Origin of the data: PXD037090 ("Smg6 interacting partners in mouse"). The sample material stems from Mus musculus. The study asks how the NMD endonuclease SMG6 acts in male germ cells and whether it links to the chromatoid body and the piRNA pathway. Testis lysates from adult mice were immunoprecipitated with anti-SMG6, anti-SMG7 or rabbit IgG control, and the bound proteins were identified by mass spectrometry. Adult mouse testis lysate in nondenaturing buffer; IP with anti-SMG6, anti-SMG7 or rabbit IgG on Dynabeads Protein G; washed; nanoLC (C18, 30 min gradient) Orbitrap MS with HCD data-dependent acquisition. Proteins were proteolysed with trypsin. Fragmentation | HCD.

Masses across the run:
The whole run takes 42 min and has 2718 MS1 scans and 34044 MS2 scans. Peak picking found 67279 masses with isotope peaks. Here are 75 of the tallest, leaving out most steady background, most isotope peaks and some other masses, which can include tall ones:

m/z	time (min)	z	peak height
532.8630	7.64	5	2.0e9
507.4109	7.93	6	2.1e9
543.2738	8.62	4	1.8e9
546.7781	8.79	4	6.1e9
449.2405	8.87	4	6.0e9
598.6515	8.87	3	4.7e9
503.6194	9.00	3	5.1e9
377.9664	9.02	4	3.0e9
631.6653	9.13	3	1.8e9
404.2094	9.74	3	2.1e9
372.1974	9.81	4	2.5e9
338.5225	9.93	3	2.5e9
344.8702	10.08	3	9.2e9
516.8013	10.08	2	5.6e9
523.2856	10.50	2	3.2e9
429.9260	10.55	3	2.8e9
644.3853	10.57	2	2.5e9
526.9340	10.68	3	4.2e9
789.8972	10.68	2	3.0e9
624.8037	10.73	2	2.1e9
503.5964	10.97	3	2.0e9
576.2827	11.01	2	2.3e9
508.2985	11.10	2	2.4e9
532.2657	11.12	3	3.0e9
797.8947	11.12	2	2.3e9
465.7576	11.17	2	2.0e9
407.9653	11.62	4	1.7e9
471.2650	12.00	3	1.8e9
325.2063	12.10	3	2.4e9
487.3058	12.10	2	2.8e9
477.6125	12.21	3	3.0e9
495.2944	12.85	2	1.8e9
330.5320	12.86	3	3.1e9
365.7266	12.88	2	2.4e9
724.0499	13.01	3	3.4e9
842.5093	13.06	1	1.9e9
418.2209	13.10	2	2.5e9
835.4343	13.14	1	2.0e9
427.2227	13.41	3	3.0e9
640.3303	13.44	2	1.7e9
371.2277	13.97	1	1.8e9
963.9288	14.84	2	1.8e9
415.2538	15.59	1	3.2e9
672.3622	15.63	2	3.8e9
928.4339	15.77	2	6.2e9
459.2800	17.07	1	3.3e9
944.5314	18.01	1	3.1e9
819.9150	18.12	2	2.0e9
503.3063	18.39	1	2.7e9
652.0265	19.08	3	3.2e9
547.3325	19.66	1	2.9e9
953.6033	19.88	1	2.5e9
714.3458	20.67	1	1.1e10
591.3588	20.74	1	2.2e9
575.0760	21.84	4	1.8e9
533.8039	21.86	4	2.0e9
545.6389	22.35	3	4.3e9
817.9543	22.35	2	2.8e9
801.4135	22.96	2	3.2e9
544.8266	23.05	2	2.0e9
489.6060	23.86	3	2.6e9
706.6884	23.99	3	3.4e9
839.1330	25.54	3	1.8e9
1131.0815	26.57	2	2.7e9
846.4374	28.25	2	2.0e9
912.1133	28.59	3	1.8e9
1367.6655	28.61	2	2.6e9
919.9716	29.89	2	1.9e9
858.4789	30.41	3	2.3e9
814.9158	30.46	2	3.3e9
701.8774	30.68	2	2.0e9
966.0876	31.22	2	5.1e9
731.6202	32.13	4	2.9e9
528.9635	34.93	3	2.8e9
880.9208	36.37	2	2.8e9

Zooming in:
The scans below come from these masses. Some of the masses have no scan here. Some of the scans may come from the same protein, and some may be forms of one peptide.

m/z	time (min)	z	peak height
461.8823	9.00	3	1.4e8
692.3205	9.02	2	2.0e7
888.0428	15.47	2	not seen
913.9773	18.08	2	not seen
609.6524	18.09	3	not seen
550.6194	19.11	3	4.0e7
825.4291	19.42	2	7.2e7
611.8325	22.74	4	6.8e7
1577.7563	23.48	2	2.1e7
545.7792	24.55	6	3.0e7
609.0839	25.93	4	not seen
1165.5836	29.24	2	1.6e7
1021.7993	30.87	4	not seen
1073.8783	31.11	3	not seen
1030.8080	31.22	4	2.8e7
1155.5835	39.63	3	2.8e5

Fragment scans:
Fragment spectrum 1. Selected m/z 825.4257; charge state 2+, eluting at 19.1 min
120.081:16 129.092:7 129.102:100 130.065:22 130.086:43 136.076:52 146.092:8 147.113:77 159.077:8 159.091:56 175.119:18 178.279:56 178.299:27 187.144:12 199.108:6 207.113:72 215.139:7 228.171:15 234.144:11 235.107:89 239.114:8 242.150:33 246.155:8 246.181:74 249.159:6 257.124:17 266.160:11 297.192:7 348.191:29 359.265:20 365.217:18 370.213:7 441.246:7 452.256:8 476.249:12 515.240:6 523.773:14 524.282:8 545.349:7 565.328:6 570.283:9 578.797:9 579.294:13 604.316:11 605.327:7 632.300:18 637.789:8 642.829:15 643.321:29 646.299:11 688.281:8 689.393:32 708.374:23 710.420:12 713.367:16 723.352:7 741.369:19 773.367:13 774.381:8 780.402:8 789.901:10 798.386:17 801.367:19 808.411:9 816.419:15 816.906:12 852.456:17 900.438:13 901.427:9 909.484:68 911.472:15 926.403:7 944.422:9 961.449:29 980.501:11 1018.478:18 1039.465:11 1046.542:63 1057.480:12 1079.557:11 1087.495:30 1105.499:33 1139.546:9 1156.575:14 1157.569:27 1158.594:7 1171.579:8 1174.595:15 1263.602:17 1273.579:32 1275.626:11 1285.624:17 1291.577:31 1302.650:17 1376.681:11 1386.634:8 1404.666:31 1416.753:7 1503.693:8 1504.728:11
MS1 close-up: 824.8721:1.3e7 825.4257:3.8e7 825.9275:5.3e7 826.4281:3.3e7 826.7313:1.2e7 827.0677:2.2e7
Peak labels:
y1-H2O	129.102
y1-NH3	130.086
imm(Y)	136.076
y1	147.113
imm(W)	159.091
a2	207.113
y2-H2O	228.171
b2	235.107
int. LQ	242.150
y2	246.181
int. QQ	257.124
b3	348.191
y3	359.265
b4	476.249
y9²⁺	523.773
y4	545.349
y10-H2O²⁺	578.797
y10-NH3²⁺	579.294
b5	604.316
b11-NH3²⁺	637.789
y11-H2O²⁺	642.829
y11-NH3²⁺	643.321
b11²⁺	646.299
y6	689.393
y12²⁺	708.374
a6	713.367
b6-H2O	723.352
b6	741.369
y13²⁺	789.901
b7	798.386
parent-H2O²⁺	816.419
parent-NH3²⁺	816.906
y7	852.456
y8	909.484
b8-NH3	944.422
b8	961.449
b9	1018.478
y9	1046.542
b10-H2O	1087.495
b10	1105.499
y10-H2O	1156.575
y10-NH3	1157.569
y10	1174.595
b11-H2O	1273.579
y11-NH3	1285.624
b11	1291.577
y11	1302.650
b12-H2O	1386.634
b12	1404.666
Hits:
1. AYLQQHGYGSWIVK	0.99
Source protein: Adenosine deaminase domain-containing protein 1 (Adad1, Q5SUE7)

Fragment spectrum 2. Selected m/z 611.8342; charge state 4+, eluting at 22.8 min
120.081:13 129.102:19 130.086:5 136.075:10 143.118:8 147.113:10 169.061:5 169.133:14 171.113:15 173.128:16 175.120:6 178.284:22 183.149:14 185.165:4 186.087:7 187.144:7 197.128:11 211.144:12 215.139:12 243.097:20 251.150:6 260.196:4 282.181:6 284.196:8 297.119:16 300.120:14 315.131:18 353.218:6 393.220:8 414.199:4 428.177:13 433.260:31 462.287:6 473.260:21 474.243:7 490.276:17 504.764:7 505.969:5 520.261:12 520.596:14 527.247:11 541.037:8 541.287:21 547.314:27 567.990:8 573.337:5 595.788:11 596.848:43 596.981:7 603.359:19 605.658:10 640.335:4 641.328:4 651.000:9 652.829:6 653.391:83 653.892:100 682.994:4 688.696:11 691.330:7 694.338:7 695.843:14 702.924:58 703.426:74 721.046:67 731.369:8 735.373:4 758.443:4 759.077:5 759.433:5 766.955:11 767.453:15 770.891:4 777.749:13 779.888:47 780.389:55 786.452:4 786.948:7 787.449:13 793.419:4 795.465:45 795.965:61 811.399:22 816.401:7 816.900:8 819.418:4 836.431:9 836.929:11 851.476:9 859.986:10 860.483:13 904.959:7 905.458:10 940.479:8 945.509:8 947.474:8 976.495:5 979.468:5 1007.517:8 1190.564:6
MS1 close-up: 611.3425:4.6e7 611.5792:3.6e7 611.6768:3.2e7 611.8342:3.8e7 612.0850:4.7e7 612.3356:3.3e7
Peak labels:
y1-H2O	129.102
y1-NH3	130.086
a2	143.118
y1	147.113
b2	171.113
b3	284.196
y10²⁺	474.243
y17³⁺	520.261
y17³⁺ isotope	520.596
y23⁴⁺	541.037
y13²⁺	595.788
y21³⁺	651.000
y22³⁺	688.696
y7	691.330
y15²⁺	695.843
y23³⁺	721.046
y16²⁺	731.369
y25³⁺	777.749
y17²⁺	779.888
y17²⁺ isotope	780.389
y8	819.418
y18²⁺	836.431
y18²⁺ isotope	836.929
y19²⁺	904.959
y19²⁺ isotope	905.458
y20²⁺	940.479
y10	947.474
y13	1190.564
Hits:
1. LGLPLAAHLPASLGGEGAKDSVGGEK	0.99
Source protein: Adenosine deaminase domain-containing protein 1 (Adad1, Q5SUE7)

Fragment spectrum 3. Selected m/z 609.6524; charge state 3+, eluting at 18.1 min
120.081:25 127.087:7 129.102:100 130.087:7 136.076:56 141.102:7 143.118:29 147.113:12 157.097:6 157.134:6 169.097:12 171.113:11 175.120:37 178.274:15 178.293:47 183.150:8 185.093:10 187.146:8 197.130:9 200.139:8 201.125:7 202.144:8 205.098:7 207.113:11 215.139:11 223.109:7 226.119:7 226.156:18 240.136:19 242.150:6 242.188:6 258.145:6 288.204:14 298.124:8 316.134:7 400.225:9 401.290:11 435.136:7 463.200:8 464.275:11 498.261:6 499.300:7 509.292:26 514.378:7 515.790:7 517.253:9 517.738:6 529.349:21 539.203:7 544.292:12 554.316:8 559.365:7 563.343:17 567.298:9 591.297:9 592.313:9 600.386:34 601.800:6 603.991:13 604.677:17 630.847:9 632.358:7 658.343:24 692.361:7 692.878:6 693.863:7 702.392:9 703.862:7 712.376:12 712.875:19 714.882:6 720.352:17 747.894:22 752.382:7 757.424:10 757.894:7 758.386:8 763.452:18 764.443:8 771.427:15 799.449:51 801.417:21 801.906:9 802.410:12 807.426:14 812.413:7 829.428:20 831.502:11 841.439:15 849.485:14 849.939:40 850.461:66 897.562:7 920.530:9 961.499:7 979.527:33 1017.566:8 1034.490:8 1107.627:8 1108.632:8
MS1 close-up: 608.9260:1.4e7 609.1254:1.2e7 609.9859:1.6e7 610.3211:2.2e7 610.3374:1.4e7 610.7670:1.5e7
Peak labels:
imm(F)	120.081
imm(Y)	136.076
b3²⁺	157.097
y1	175.120
b2	226.156
y2	288.204
int. PSM-H2O	298.124
int. PSM	316.134
y3	401.290
y4	529.349
y9²⁺	554.316
b5	591.297
y5	600.386
parent-NH3³⁺	603.991
y11²⁺	692.361
b6	720.352
y12²⁺	757.894
y6	763.452
y13²⁺	801.417
y14²⁺	849.939
y8-H2O	961.499
y8	979.527
y9	1107.627
y9 isotope	1108.632
Hits:
1. KPSMFEKESYAQILR	0.99
Source protein: Dynein light chain Tctex-type protein 2 (Dynlt2, P11985)

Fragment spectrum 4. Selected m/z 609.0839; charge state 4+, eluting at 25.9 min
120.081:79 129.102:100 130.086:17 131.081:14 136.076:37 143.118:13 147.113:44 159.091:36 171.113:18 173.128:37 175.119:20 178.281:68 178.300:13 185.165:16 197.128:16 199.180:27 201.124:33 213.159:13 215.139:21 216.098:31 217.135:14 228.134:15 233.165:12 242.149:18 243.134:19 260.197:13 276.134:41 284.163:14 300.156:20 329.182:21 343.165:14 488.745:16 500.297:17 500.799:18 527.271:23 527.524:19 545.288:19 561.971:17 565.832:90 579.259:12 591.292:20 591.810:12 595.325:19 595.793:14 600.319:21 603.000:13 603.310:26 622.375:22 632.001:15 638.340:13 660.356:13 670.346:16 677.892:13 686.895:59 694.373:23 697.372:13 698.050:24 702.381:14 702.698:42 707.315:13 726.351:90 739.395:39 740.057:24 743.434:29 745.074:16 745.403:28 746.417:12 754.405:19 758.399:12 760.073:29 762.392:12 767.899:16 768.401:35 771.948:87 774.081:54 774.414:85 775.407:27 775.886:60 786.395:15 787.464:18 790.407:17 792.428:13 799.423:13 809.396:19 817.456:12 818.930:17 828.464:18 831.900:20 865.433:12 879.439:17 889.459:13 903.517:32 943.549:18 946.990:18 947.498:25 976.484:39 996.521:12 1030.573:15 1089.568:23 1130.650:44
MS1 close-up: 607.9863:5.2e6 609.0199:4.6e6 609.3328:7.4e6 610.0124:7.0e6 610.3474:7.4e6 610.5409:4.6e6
Peak labels:
imm(F)	120.081
y1-H2O	129.102
y1-NH3	130.086
imm(Y)	136.076
y1	147.113
a2	173.128
b2	201.124
y2	260.197
b3	329.182
y8²⁺	488.745
y9²⁺	545.288
y5	638.340
y12²⁺	694.373
y18³⁺	702.381
y19³⁺	745.074
y19³⁺ isotope	745.403
y13²⁺	767.899
y20³⁺	774.081
y20³⁺ isotope	774.414
y6	775.407
y7	889.459
y16²⁺	946.990
y16²⁺ isotope	947.498
y8	976.484
y17²⁺	996.521
y9	1089.568
Hits:
1. ISQLVKETFGQLISNHSQYLK	0.99
Source protein: Adenosine deaminase domain-containing protein 1 (Adad1, Q5SUE7)

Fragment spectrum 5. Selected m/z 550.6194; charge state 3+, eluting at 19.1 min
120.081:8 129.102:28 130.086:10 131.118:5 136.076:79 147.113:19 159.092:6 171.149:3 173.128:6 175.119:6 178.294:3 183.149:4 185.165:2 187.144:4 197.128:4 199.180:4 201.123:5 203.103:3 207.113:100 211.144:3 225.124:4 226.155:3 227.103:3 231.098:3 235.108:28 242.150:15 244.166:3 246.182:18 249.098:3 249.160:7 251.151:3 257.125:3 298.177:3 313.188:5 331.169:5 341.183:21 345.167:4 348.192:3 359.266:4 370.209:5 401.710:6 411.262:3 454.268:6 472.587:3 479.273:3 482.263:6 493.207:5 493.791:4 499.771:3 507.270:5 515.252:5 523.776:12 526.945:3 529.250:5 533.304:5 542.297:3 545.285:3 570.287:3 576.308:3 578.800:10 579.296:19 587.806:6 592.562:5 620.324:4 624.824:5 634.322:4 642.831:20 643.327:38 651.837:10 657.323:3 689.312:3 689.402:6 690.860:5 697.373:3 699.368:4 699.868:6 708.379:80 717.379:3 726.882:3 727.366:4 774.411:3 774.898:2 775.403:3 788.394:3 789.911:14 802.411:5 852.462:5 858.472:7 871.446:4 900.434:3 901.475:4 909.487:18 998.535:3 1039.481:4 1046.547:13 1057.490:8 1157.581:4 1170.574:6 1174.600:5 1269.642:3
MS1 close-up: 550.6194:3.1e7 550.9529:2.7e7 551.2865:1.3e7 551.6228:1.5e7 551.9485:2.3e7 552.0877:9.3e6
The same neutral mass as scan 1, at another charge and at about the same time. Shared peaks include that scan's y6, y7, y8, y9, y9²⁺, y10, y12²⁺ and y13²⁺.
Peak labels:
y1-H2O	129.102
y1-NH3	130.086
imm(Y)	136.076
y1	147.113
imm(W)	159.092
a2	207.113
b2	235.108
int. LQ	242.150
y2	246.182
int. QQ	257.125
b3	348.192
y3	359.266
int. LQQ	370.209
y12³⁺	472.587
int. LQQH	507.270
y9²⁺	523.776
y13³⁺	526.945
y10-H2O²⁺	578.800
y10-NH3²⁺	579.296
y10²⁺	587.806
y11-H2O²⁺	642.831
y11-NH3²⁺	643.327
y11²⁺	651.837
y6	689.402
y12-H2O²⁺	699.368
y12-NH3²⁺	699.868
y12²⁺	708.379
y13²⁺	789.911
y7	852.462
y8	909.487
y9	1046.547
y10-NH3	1157.581
y10	1174.600
Hits:
1. AYLQQHGYGSWIVK	0.99
Source protein: Adenosine deaminase domain-containing protein 1 (Adad1, Q5SUE7)

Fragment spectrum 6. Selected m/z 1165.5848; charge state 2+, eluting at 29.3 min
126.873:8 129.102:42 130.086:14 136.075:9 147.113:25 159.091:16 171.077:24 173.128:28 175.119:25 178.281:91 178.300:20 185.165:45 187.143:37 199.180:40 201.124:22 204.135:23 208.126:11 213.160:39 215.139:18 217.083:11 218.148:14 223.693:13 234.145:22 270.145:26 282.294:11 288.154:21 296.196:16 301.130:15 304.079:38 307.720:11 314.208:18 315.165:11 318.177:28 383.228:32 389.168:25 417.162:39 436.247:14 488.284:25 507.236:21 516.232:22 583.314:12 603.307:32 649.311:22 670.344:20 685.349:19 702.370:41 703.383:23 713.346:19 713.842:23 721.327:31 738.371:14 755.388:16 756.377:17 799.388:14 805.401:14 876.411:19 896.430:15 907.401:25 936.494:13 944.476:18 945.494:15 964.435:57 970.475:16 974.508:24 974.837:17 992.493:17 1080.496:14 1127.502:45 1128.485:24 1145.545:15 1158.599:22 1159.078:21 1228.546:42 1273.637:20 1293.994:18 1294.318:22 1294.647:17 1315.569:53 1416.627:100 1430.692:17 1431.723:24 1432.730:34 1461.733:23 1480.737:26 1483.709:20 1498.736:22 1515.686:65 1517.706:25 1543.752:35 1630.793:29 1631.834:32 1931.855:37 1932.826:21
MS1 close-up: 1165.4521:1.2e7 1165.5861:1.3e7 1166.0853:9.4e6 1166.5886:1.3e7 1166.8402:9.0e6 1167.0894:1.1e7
Peak labels:
y1-H2O	129.102
y1-NH3	130.086
y1	147.113
imm(W)	159.091
a2	173.128
b2	201.124
y2	204.135
b3-H2O	270.145
b3	288.154
y3	318.177
b4-H2O	383.228
y5	488.284
y6	603.307
y7-NH3	685.349
y7	702.370
y14	1430.692
b14	1515.686
Hits:
1. SLSLNWAQGDNSLEIVDGLNGK	0.90
Source protein: Adenosine deaminase domain-containing protein 1 (Adad1, Q5SUE7)

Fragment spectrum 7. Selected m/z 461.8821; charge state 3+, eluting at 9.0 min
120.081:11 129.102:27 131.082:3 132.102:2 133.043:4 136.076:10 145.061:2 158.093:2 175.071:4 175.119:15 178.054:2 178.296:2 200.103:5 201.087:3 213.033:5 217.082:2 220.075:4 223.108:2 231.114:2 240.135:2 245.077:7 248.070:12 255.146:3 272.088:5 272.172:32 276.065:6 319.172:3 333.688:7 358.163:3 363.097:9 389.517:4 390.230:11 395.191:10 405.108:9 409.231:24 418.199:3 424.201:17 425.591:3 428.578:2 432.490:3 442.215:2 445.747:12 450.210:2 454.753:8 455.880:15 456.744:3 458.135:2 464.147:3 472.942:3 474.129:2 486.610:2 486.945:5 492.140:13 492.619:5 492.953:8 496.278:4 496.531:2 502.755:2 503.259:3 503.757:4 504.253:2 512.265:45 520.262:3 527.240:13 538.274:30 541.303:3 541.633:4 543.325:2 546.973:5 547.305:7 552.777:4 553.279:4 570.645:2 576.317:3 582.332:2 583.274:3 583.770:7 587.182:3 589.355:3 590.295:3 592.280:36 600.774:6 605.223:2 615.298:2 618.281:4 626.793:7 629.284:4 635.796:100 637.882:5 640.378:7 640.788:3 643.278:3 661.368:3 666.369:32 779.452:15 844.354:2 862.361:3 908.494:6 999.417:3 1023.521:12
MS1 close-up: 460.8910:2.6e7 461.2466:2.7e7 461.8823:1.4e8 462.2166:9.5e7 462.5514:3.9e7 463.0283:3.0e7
Peak labels:
imm(C(cam))	133.043
y1-NH3	158.093
y1	175.119
b2	201.087
int. DE-CO	217.082
int. SC(cam)-CO	220.075
int. DE	245.077
int. SC(cam)	248.070
y2-NH3	255.146
y2	272.172
int. C(cam)D	276.065
y5²⁺	333.688
int. DEI	358.163
int. SC(cam)D	363.097
y6²⁺	390.230
y9³⁺	395.191
int. C(cam)DE	405.108
y3	409.231
y10³⁺	424.201
y7-H2O²⁺	445.747
y7²⁺	454.753
parent-H2O³⁺	455.880
b4-H2O	458.135
int. SC(cam)DE	492.140
y8-H2O²⁺	503.259
y8-NH3²⁺	503.757
y8²⁺	512.265
y4-H2O	520.262
y4	538.274
y9-H2O²⁺	583.274
y9-NH3²⁺	583.770
b5-H2O	587.182
y9²⁺	592.280
y10-H2O²⁺	626.793
y10²⁺	635.796
y5	666.369
y6	779.452
y7	908.494
y8	1023.521
Hits:
1. (ac)-ASC(cam)DEIKEHPR	0.99
Source protein: Septin-10 (Septin10, Q8C650)

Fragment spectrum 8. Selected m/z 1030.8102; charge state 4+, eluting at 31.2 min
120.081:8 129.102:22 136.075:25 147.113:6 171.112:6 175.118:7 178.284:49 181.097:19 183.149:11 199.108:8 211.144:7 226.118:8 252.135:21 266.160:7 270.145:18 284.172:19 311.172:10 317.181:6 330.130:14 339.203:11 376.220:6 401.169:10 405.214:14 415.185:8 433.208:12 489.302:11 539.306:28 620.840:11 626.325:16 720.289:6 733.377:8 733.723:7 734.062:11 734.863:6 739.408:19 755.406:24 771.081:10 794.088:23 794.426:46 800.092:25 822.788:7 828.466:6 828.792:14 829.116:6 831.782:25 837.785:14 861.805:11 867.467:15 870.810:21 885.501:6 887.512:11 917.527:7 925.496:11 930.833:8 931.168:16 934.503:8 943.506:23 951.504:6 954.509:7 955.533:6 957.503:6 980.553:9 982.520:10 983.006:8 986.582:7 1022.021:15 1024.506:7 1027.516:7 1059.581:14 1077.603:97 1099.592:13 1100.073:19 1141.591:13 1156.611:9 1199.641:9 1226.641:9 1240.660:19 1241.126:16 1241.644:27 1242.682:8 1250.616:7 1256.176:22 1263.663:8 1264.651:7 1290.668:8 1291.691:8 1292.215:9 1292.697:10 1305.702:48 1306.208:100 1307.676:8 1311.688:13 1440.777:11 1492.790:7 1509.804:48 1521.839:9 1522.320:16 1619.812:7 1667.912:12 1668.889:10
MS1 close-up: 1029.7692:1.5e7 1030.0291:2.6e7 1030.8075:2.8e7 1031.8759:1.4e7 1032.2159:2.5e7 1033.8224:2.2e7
Peak labels:
imm(F)	120.081
y1-H2O	129.102
imm(Y)	136.075
y1	147.113
int. PT-CO	171.112
int. PT-H2O	181.097
int. LP-CO	183.149
int. PT	199.108
int. LP	211.144
int. PTA-H2O	252.135
y2-H2O	266.160
int. PTA	270.145
y2	284.172
int. TSK	317.181
b3	330.130
int. PLQ	339.203
int. YLV	376.220
b4	401.169
int. DDAL	415.185
int. PTAY	433.208
y9²⁺	539.306
y10²⁺	620.840
y5	626.325
y6	739.408
y13²⁺	755.406
b20³⁺	771.081
b21³⁺	800.092
b22³⁺	837.785
y7	867.467
b23³⁺	870.810
b9-H2O	925.496
b9	943.506
y8	980.553
b17²⁺	982.520
y27³⁺	1059.581
y9	1077.603
b21²⁺	1199.641
y10	1240.660
b22²⁺	1256.176
b23²⁺	1305.702
b23²⁺ isotope	1306.208
y13-NH3	1492.790
y13	1509.804
Hits:
1. VDDALTSKLPMFYLVNRPHISLVPTAYPLQINLDHK with an M+1 precursor	0.98
Source protein: Adenosine deaminase domain-containing protein 1 (Adad1, Q5SUE7)

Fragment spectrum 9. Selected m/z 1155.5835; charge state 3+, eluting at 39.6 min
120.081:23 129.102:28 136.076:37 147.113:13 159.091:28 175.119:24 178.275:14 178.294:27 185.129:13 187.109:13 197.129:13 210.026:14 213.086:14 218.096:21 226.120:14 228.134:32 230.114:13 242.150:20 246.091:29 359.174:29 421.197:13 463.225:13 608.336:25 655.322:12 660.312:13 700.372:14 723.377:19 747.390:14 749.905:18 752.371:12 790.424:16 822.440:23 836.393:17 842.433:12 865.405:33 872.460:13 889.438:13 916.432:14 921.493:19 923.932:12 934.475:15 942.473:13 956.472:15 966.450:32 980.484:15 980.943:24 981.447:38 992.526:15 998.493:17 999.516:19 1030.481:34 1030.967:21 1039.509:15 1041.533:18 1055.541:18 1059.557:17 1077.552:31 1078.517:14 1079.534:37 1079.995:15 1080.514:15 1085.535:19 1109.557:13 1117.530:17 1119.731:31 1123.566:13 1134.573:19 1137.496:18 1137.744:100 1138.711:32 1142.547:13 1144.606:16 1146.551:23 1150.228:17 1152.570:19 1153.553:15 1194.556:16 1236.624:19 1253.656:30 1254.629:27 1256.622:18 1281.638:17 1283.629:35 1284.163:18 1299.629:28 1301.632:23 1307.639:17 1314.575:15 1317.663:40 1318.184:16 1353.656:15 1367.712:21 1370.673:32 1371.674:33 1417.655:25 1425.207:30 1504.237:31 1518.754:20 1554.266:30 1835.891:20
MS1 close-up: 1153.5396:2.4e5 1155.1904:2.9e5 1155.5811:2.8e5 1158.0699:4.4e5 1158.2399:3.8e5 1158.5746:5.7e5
Peak labels:
imm(F)	120.081
y1-H2O	129.102
imm(Y)	136.076
y1	147.113
b2	228.134
y5	608.336
b13²⁺	700.372
y6	723.377
b14²⁺	749.905
y7	822.440
y15²⁺	889.438
y8	921.493
y9	992.526
y29³⁺	1079.534
y10-H2O	1134.573
y10	1152.570
b22²⁺	1236.624
y11-H2O	1281.638
y11	1299.629
y12-NH3	1353.656
y12	1370.673
y12 isotope	1371.674
Hits:
1. VQLDLKETVTTGNVMGPYFAFC(cam)AVVDGIQYK with an M+1 precursor	0.90
Source protein: Adenosine deaminase domain-containing protein 1 (Adad1, Q5SUE7)

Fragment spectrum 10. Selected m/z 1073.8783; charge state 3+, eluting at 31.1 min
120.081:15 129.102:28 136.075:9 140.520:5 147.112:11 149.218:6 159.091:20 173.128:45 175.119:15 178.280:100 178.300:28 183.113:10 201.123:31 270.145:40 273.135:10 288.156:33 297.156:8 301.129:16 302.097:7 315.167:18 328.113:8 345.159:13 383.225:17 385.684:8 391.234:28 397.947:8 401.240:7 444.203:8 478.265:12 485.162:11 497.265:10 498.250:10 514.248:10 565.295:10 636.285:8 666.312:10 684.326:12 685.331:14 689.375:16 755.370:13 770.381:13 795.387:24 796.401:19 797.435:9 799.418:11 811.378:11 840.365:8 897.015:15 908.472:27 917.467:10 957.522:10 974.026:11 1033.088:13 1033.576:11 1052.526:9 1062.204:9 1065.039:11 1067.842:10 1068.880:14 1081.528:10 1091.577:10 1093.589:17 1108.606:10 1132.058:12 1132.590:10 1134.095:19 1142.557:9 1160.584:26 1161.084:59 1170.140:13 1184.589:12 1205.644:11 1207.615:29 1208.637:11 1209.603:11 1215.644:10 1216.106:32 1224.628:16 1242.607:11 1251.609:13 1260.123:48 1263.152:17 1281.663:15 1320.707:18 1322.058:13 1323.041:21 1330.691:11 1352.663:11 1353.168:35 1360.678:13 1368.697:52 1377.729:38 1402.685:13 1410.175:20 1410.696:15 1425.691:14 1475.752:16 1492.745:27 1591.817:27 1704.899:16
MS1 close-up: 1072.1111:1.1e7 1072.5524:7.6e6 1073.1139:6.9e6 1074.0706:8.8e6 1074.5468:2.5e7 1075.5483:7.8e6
Compared with scan 6, the neutral mass is about 889.46 Da heavier. Recurring here: scan 6's b2, b3 and y1. Shifted by that mass: that scan's y2 to 1093.589 (y10 here), y3 to 1207.615 (y11 here), y5 to 1377.729 (y13 here), y6 to 1492.745 (y14 here), y7 to 1591.817 (y15 here).
Peak labels:
imm(F)	120.081
y1-H2O	129.102
y1	147.112
imm(W)	159.091
a2	173.128
b2-H2O	183.113
b2	201.123
b3-H2O	270.145
int. NW-CO	273.135
b3	288.156
int. SLN-H2O	297.156
int. NW	301.129
int. SLN	315.167
b4-H2O	383.225
y3	391.234
b4	401.240
y4	478.265
b5-H2O	497.265
b5-NH3	498.250
y5	565.295
b6-NH3	684.326
y13²⁺	689.375
b7-NH3	755.370
y7	795.387
y8	908.472
y17²⁺	917.467
y18²⁺	974.026
y10	1093.589
y21²⁺	1132.058
y22²⁺	1160.584
y22²⁺ isotope	1161.084
y11	1207.615
y23-NH3²⁺	1216.106
y23²⁺	1224.628
y24-NH3²⁺	1251.609
y24²⁺	1260.123
y12	1320.707
y25²⁺	1353.168
y13	1377.729
y26²⁺	1410.175
y14-NH3	1475.752
y14	1492.745
y15	1591.817
y16	1704.899
Hits:
1. SLSLNWAQGDNSLEIVDGLNGKITESSPFK	0.99
Source protein: Adenosine deaminase domain-containing protein 1 (Adad1, Q5SUE7)

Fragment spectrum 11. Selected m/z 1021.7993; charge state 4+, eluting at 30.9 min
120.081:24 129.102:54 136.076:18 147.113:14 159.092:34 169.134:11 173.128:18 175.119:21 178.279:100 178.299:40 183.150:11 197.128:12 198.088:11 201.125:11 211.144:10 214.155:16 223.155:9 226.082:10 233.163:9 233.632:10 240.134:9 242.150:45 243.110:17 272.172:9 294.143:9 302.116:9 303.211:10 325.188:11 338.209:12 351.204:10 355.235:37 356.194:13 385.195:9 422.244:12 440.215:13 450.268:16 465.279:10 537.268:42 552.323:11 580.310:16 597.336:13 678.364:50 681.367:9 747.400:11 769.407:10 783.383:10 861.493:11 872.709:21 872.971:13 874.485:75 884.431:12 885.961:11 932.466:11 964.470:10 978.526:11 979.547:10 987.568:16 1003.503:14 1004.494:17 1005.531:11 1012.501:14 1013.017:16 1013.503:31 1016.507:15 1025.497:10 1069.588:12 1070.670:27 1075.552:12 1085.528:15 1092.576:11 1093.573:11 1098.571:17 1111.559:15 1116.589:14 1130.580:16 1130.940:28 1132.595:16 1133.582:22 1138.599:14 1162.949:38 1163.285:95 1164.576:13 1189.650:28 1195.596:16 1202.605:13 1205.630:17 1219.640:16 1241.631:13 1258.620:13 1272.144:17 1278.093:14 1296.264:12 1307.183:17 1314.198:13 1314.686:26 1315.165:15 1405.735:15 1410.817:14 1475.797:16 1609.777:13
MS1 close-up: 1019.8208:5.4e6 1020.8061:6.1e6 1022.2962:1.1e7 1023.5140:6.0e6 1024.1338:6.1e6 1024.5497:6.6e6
Peak labels:
imm(F)	120.081
y1-H2O	129.102
y1	147.113
imm(W)	159.092
a2	214.155
b2	242.150
int. PAGV	325.188
b3-NH3	338.209
y3	351.204
b3	355.235
int. LQN	356.194
int. PAGVD	440.215
y4	450.268
b4-H2O	465.279
int. PPAGVD	537.268
b5-NH3	580.310
b5	597.336
y6	678.364
y8	874.485
y16²⁺	885.961
y9	987.568
y20²⁺	1092.576
b11-NH3	1116.589
y31³⁺	1130.580
b11	1133.582
y32³⁺	1162.949
y32³⁺ isotope	1163.285
b22-NH3²⁺	1205.630
y23²⁺	1314.198
y26²⁺	1475.797
Hits:
1. QLLQNPPAGVDPIIWEQAKVDNPDSEKLIPVPMVGFK with an M+1 precursor	0.90
Source protein: Nuclear pore complex protein Nup54 (Nup54, Q8BTS4)

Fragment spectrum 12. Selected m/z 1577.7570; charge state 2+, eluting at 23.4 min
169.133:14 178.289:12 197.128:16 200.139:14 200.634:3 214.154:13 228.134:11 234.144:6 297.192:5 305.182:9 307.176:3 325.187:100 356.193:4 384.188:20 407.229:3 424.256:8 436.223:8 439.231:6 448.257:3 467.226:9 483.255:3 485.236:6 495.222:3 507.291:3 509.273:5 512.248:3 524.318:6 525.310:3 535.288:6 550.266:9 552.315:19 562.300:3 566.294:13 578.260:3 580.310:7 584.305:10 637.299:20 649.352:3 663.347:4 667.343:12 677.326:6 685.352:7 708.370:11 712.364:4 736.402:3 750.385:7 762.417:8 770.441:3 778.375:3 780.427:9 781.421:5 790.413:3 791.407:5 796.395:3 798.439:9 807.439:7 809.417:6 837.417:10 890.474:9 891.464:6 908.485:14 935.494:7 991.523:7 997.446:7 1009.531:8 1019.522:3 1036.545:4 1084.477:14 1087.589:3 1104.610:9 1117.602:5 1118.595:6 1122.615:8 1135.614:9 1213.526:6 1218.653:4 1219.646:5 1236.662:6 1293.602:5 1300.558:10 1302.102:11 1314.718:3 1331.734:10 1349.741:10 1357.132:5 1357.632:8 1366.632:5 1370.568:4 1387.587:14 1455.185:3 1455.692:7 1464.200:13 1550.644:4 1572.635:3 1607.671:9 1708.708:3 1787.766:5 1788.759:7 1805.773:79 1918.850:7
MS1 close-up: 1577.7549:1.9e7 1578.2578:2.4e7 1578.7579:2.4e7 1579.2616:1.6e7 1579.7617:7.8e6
Peak labels:
int. PV-CO	169.133
int. PV	197.128
a2	200.139
b2	228.134
y2	234.144
a3	297.192
y3	305.182
b3-H2O	307.176
b3	325.187
int. QPSA	384.188
b4-NH3	407.229
b4	424.256
y4	436.223
int. PSAQT	485.236
int. PVQPS	509.273
a5	524.318
b5-NH3	535.288
y5	550.266
b5	552.315
int. PVQPSA	580.310
int. PSAQTV	584.305
y6	637.299
b7	736.402
y7	750.385
b8-NH3	790.413
b8	807.439
y8	837.417
b9	935.494
y9	997.446
b10-NH3	1019.522
b10	1036.545
y10	1084.477
b11-H2O	1117.602
b11-NH3	1118.595
b11	1135.614
y11	1213.526
b12-H2O	1218.653
b12-NH3	1219.646
b12	1236.662
y25-NH3²⁺	1293.602
y12	1300.558
y25²⁺	1302.102
b13-H2O	1331.734
b13	1349.741
y26-H2O²⁺	1357.132
y26-NH3²⁺	1357.632
y13-NH3	1370.568
y13	1387.587
y28-H2O²⁺	1455.185
y28-NH3²⁺	1455.692
y28²⁺	1464.200
y14	1550.644
y15	1607.671
y16	1708.708
y17-H2O	1787.766
y17-NH3	1788.759
y17	1805.773
y18	1918.850
Hits:
1. NLPVQPSAQTVTLPTGYSSESC(cam)SLSNMASK	0.99
Source protein: Adenosine deaminase domain-containing protein 1 (Adad1, Q5SUE7)

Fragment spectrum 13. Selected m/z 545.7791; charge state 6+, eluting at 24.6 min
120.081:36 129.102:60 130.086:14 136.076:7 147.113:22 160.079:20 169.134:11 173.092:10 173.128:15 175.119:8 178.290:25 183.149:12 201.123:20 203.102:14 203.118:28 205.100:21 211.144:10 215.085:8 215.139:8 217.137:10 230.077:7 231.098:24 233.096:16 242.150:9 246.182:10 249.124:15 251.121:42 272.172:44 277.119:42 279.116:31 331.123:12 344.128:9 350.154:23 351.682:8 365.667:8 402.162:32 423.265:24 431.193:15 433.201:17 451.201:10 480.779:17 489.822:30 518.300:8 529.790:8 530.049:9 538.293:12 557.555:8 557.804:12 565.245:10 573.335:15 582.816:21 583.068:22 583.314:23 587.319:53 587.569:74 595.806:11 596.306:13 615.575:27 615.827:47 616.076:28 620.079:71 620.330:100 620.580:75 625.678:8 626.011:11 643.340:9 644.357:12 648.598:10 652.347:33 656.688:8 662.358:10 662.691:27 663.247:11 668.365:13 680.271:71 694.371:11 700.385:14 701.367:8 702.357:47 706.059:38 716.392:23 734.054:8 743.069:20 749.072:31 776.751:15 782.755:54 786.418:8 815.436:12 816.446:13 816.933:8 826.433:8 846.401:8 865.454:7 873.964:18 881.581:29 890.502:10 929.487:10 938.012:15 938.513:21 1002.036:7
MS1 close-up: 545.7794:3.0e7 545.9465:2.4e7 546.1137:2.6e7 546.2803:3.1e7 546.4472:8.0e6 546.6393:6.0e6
Peak labels: -
Hits: no confident match

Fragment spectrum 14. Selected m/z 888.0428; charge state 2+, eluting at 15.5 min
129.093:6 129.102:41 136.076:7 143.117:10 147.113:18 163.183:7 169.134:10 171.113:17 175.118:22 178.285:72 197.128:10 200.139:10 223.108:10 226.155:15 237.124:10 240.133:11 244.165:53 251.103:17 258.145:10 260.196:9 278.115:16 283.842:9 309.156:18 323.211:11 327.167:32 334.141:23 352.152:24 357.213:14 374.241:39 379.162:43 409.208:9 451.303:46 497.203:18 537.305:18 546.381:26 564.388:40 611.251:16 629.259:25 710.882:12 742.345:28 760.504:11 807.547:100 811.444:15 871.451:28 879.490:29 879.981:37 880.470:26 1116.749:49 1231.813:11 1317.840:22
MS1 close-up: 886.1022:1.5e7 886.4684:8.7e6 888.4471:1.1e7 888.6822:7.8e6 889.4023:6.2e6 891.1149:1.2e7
Peak labels:
y1-H2O	129.102
a2	143.117
y1	147.113
b2	171.113
y2-H2O	226.155
b3-H2O	240.133
y2	244.165
b3	258.145
int. PPK	323.211
b4-H2O	327.167
int. PPKK	451.303
int. PPKKL	564.388
y7	807.547
y10	1116.749
y12	1317.840
Hits:
1. GLSSISNPVLPPKKLPK	0.90
Source protein: Adenosine deaminase domain-containing protein 1 (Adad1, Q5SUE7)

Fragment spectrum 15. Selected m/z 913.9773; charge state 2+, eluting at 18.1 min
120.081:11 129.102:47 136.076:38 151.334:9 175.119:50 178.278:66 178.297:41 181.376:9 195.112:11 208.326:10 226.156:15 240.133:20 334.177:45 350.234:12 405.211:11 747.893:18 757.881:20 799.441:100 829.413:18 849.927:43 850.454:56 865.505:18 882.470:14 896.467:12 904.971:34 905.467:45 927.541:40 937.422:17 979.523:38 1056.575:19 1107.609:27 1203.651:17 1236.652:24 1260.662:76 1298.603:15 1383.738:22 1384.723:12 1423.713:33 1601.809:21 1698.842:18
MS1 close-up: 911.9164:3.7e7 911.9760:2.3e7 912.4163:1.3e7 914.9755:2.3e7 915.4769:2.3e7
Same neutral mass as scan 3, at another charge and at about the same time. Shared peaks include that scan's b2, y1, y8, y9, y12²⁺ and y14²⁺.
Peak labels:
imm(F)	120.081
imm(Y)	136.076
y1	175.119
b2	226.156
y12²⁺	757.881
y14²⁺	849.927
parent-H2O²⁺	904.971
parent-NH3²⁺	905.467
y8	979.523
y9	1107.609
y10	1236.652
b11	1298.603
y11	1383.738
y13	1601.809
y14	1698.842
Hits:
1. KPSMFEKESYAQILR	0.99
Source protein: Dynein light chain Tctex-type protein 2 (Dynlt2, P11985)
Further peaks fit a co-eluting peptide: GIYAYGFEKPSAIQQR, 2+, precursor 914.47. Ions: b3 334.177, b4 405.211, y7 799.441, y9 1056.575, y10 1203.651, y11 1260.662

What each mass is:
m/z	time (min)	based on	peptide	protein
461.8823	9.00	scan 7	(ac)-ASC(cam)DEIKEHPR	Septin10
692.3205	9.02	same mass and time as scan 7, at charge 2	(ac)-ASC(cam)DEIKEHPR	Septin10
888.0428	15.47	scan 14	GLSSISNPVLPPKKLPK	Adad1
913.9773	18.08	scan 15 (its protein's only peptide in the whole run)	KPSMFEKESYAQILR	Dynlt2 (rests on one peptide)
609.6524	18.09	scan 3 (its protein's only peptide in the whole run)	KPSMFEKESYAQILR	Dynlt2 (rests on one peptide)
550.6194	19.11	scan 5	AYLQQHGYGSWIVK	Adad1
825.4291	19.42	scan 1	AYLQQHGYGSWIVK	Adad1
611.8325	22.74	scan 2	LGLPLAAHLPASLGGEGAKDSVGGEK	Adad1
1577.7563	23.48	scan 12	NLPVQPSAQTVTLPTGYSSESC(cam)SLSNMASK	Adad1
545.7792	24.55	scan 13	not assigned	-
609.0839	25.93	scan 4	ISQLVKETFGQLISNHSQYLK	Adad1
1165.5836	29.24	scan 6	SLSLNWAQGDNSLEIVDGLNGK	Adad1
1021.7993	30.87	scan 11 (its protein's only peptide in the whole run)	QLLQNPPAGVDPIIWEQAKVDNPDSEKLIPVPMVGFK with an M+1 precursor	Nup54 (rests on one peptide)
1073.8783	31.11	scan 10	SLSLNWAQGDNSLEIVDGLNGKITESSPFK	Adad1
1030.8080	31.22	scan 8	VDDALTSKLPMFYLVNRPHISLVPTAYPLQINLDHK with an M+1 precursor	Adad1
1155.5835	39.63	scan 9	VQLDLKETVTTGNVMGPYFAFC(cam)AVVDGIQYK with an M+1 precursor	Adad1

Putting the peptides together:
- Scans 1, 2, 4, 5, 6, 8, 9, 10, 12 and 14: 9 peptides of Adenosine deaminase domain-containing protein 1 (Adad1, Q5SUE7). These scans cover residues 17-42, 65-94, 110-126, 152-182, 251-271, 477-542 and 597-610 of its 619 residues.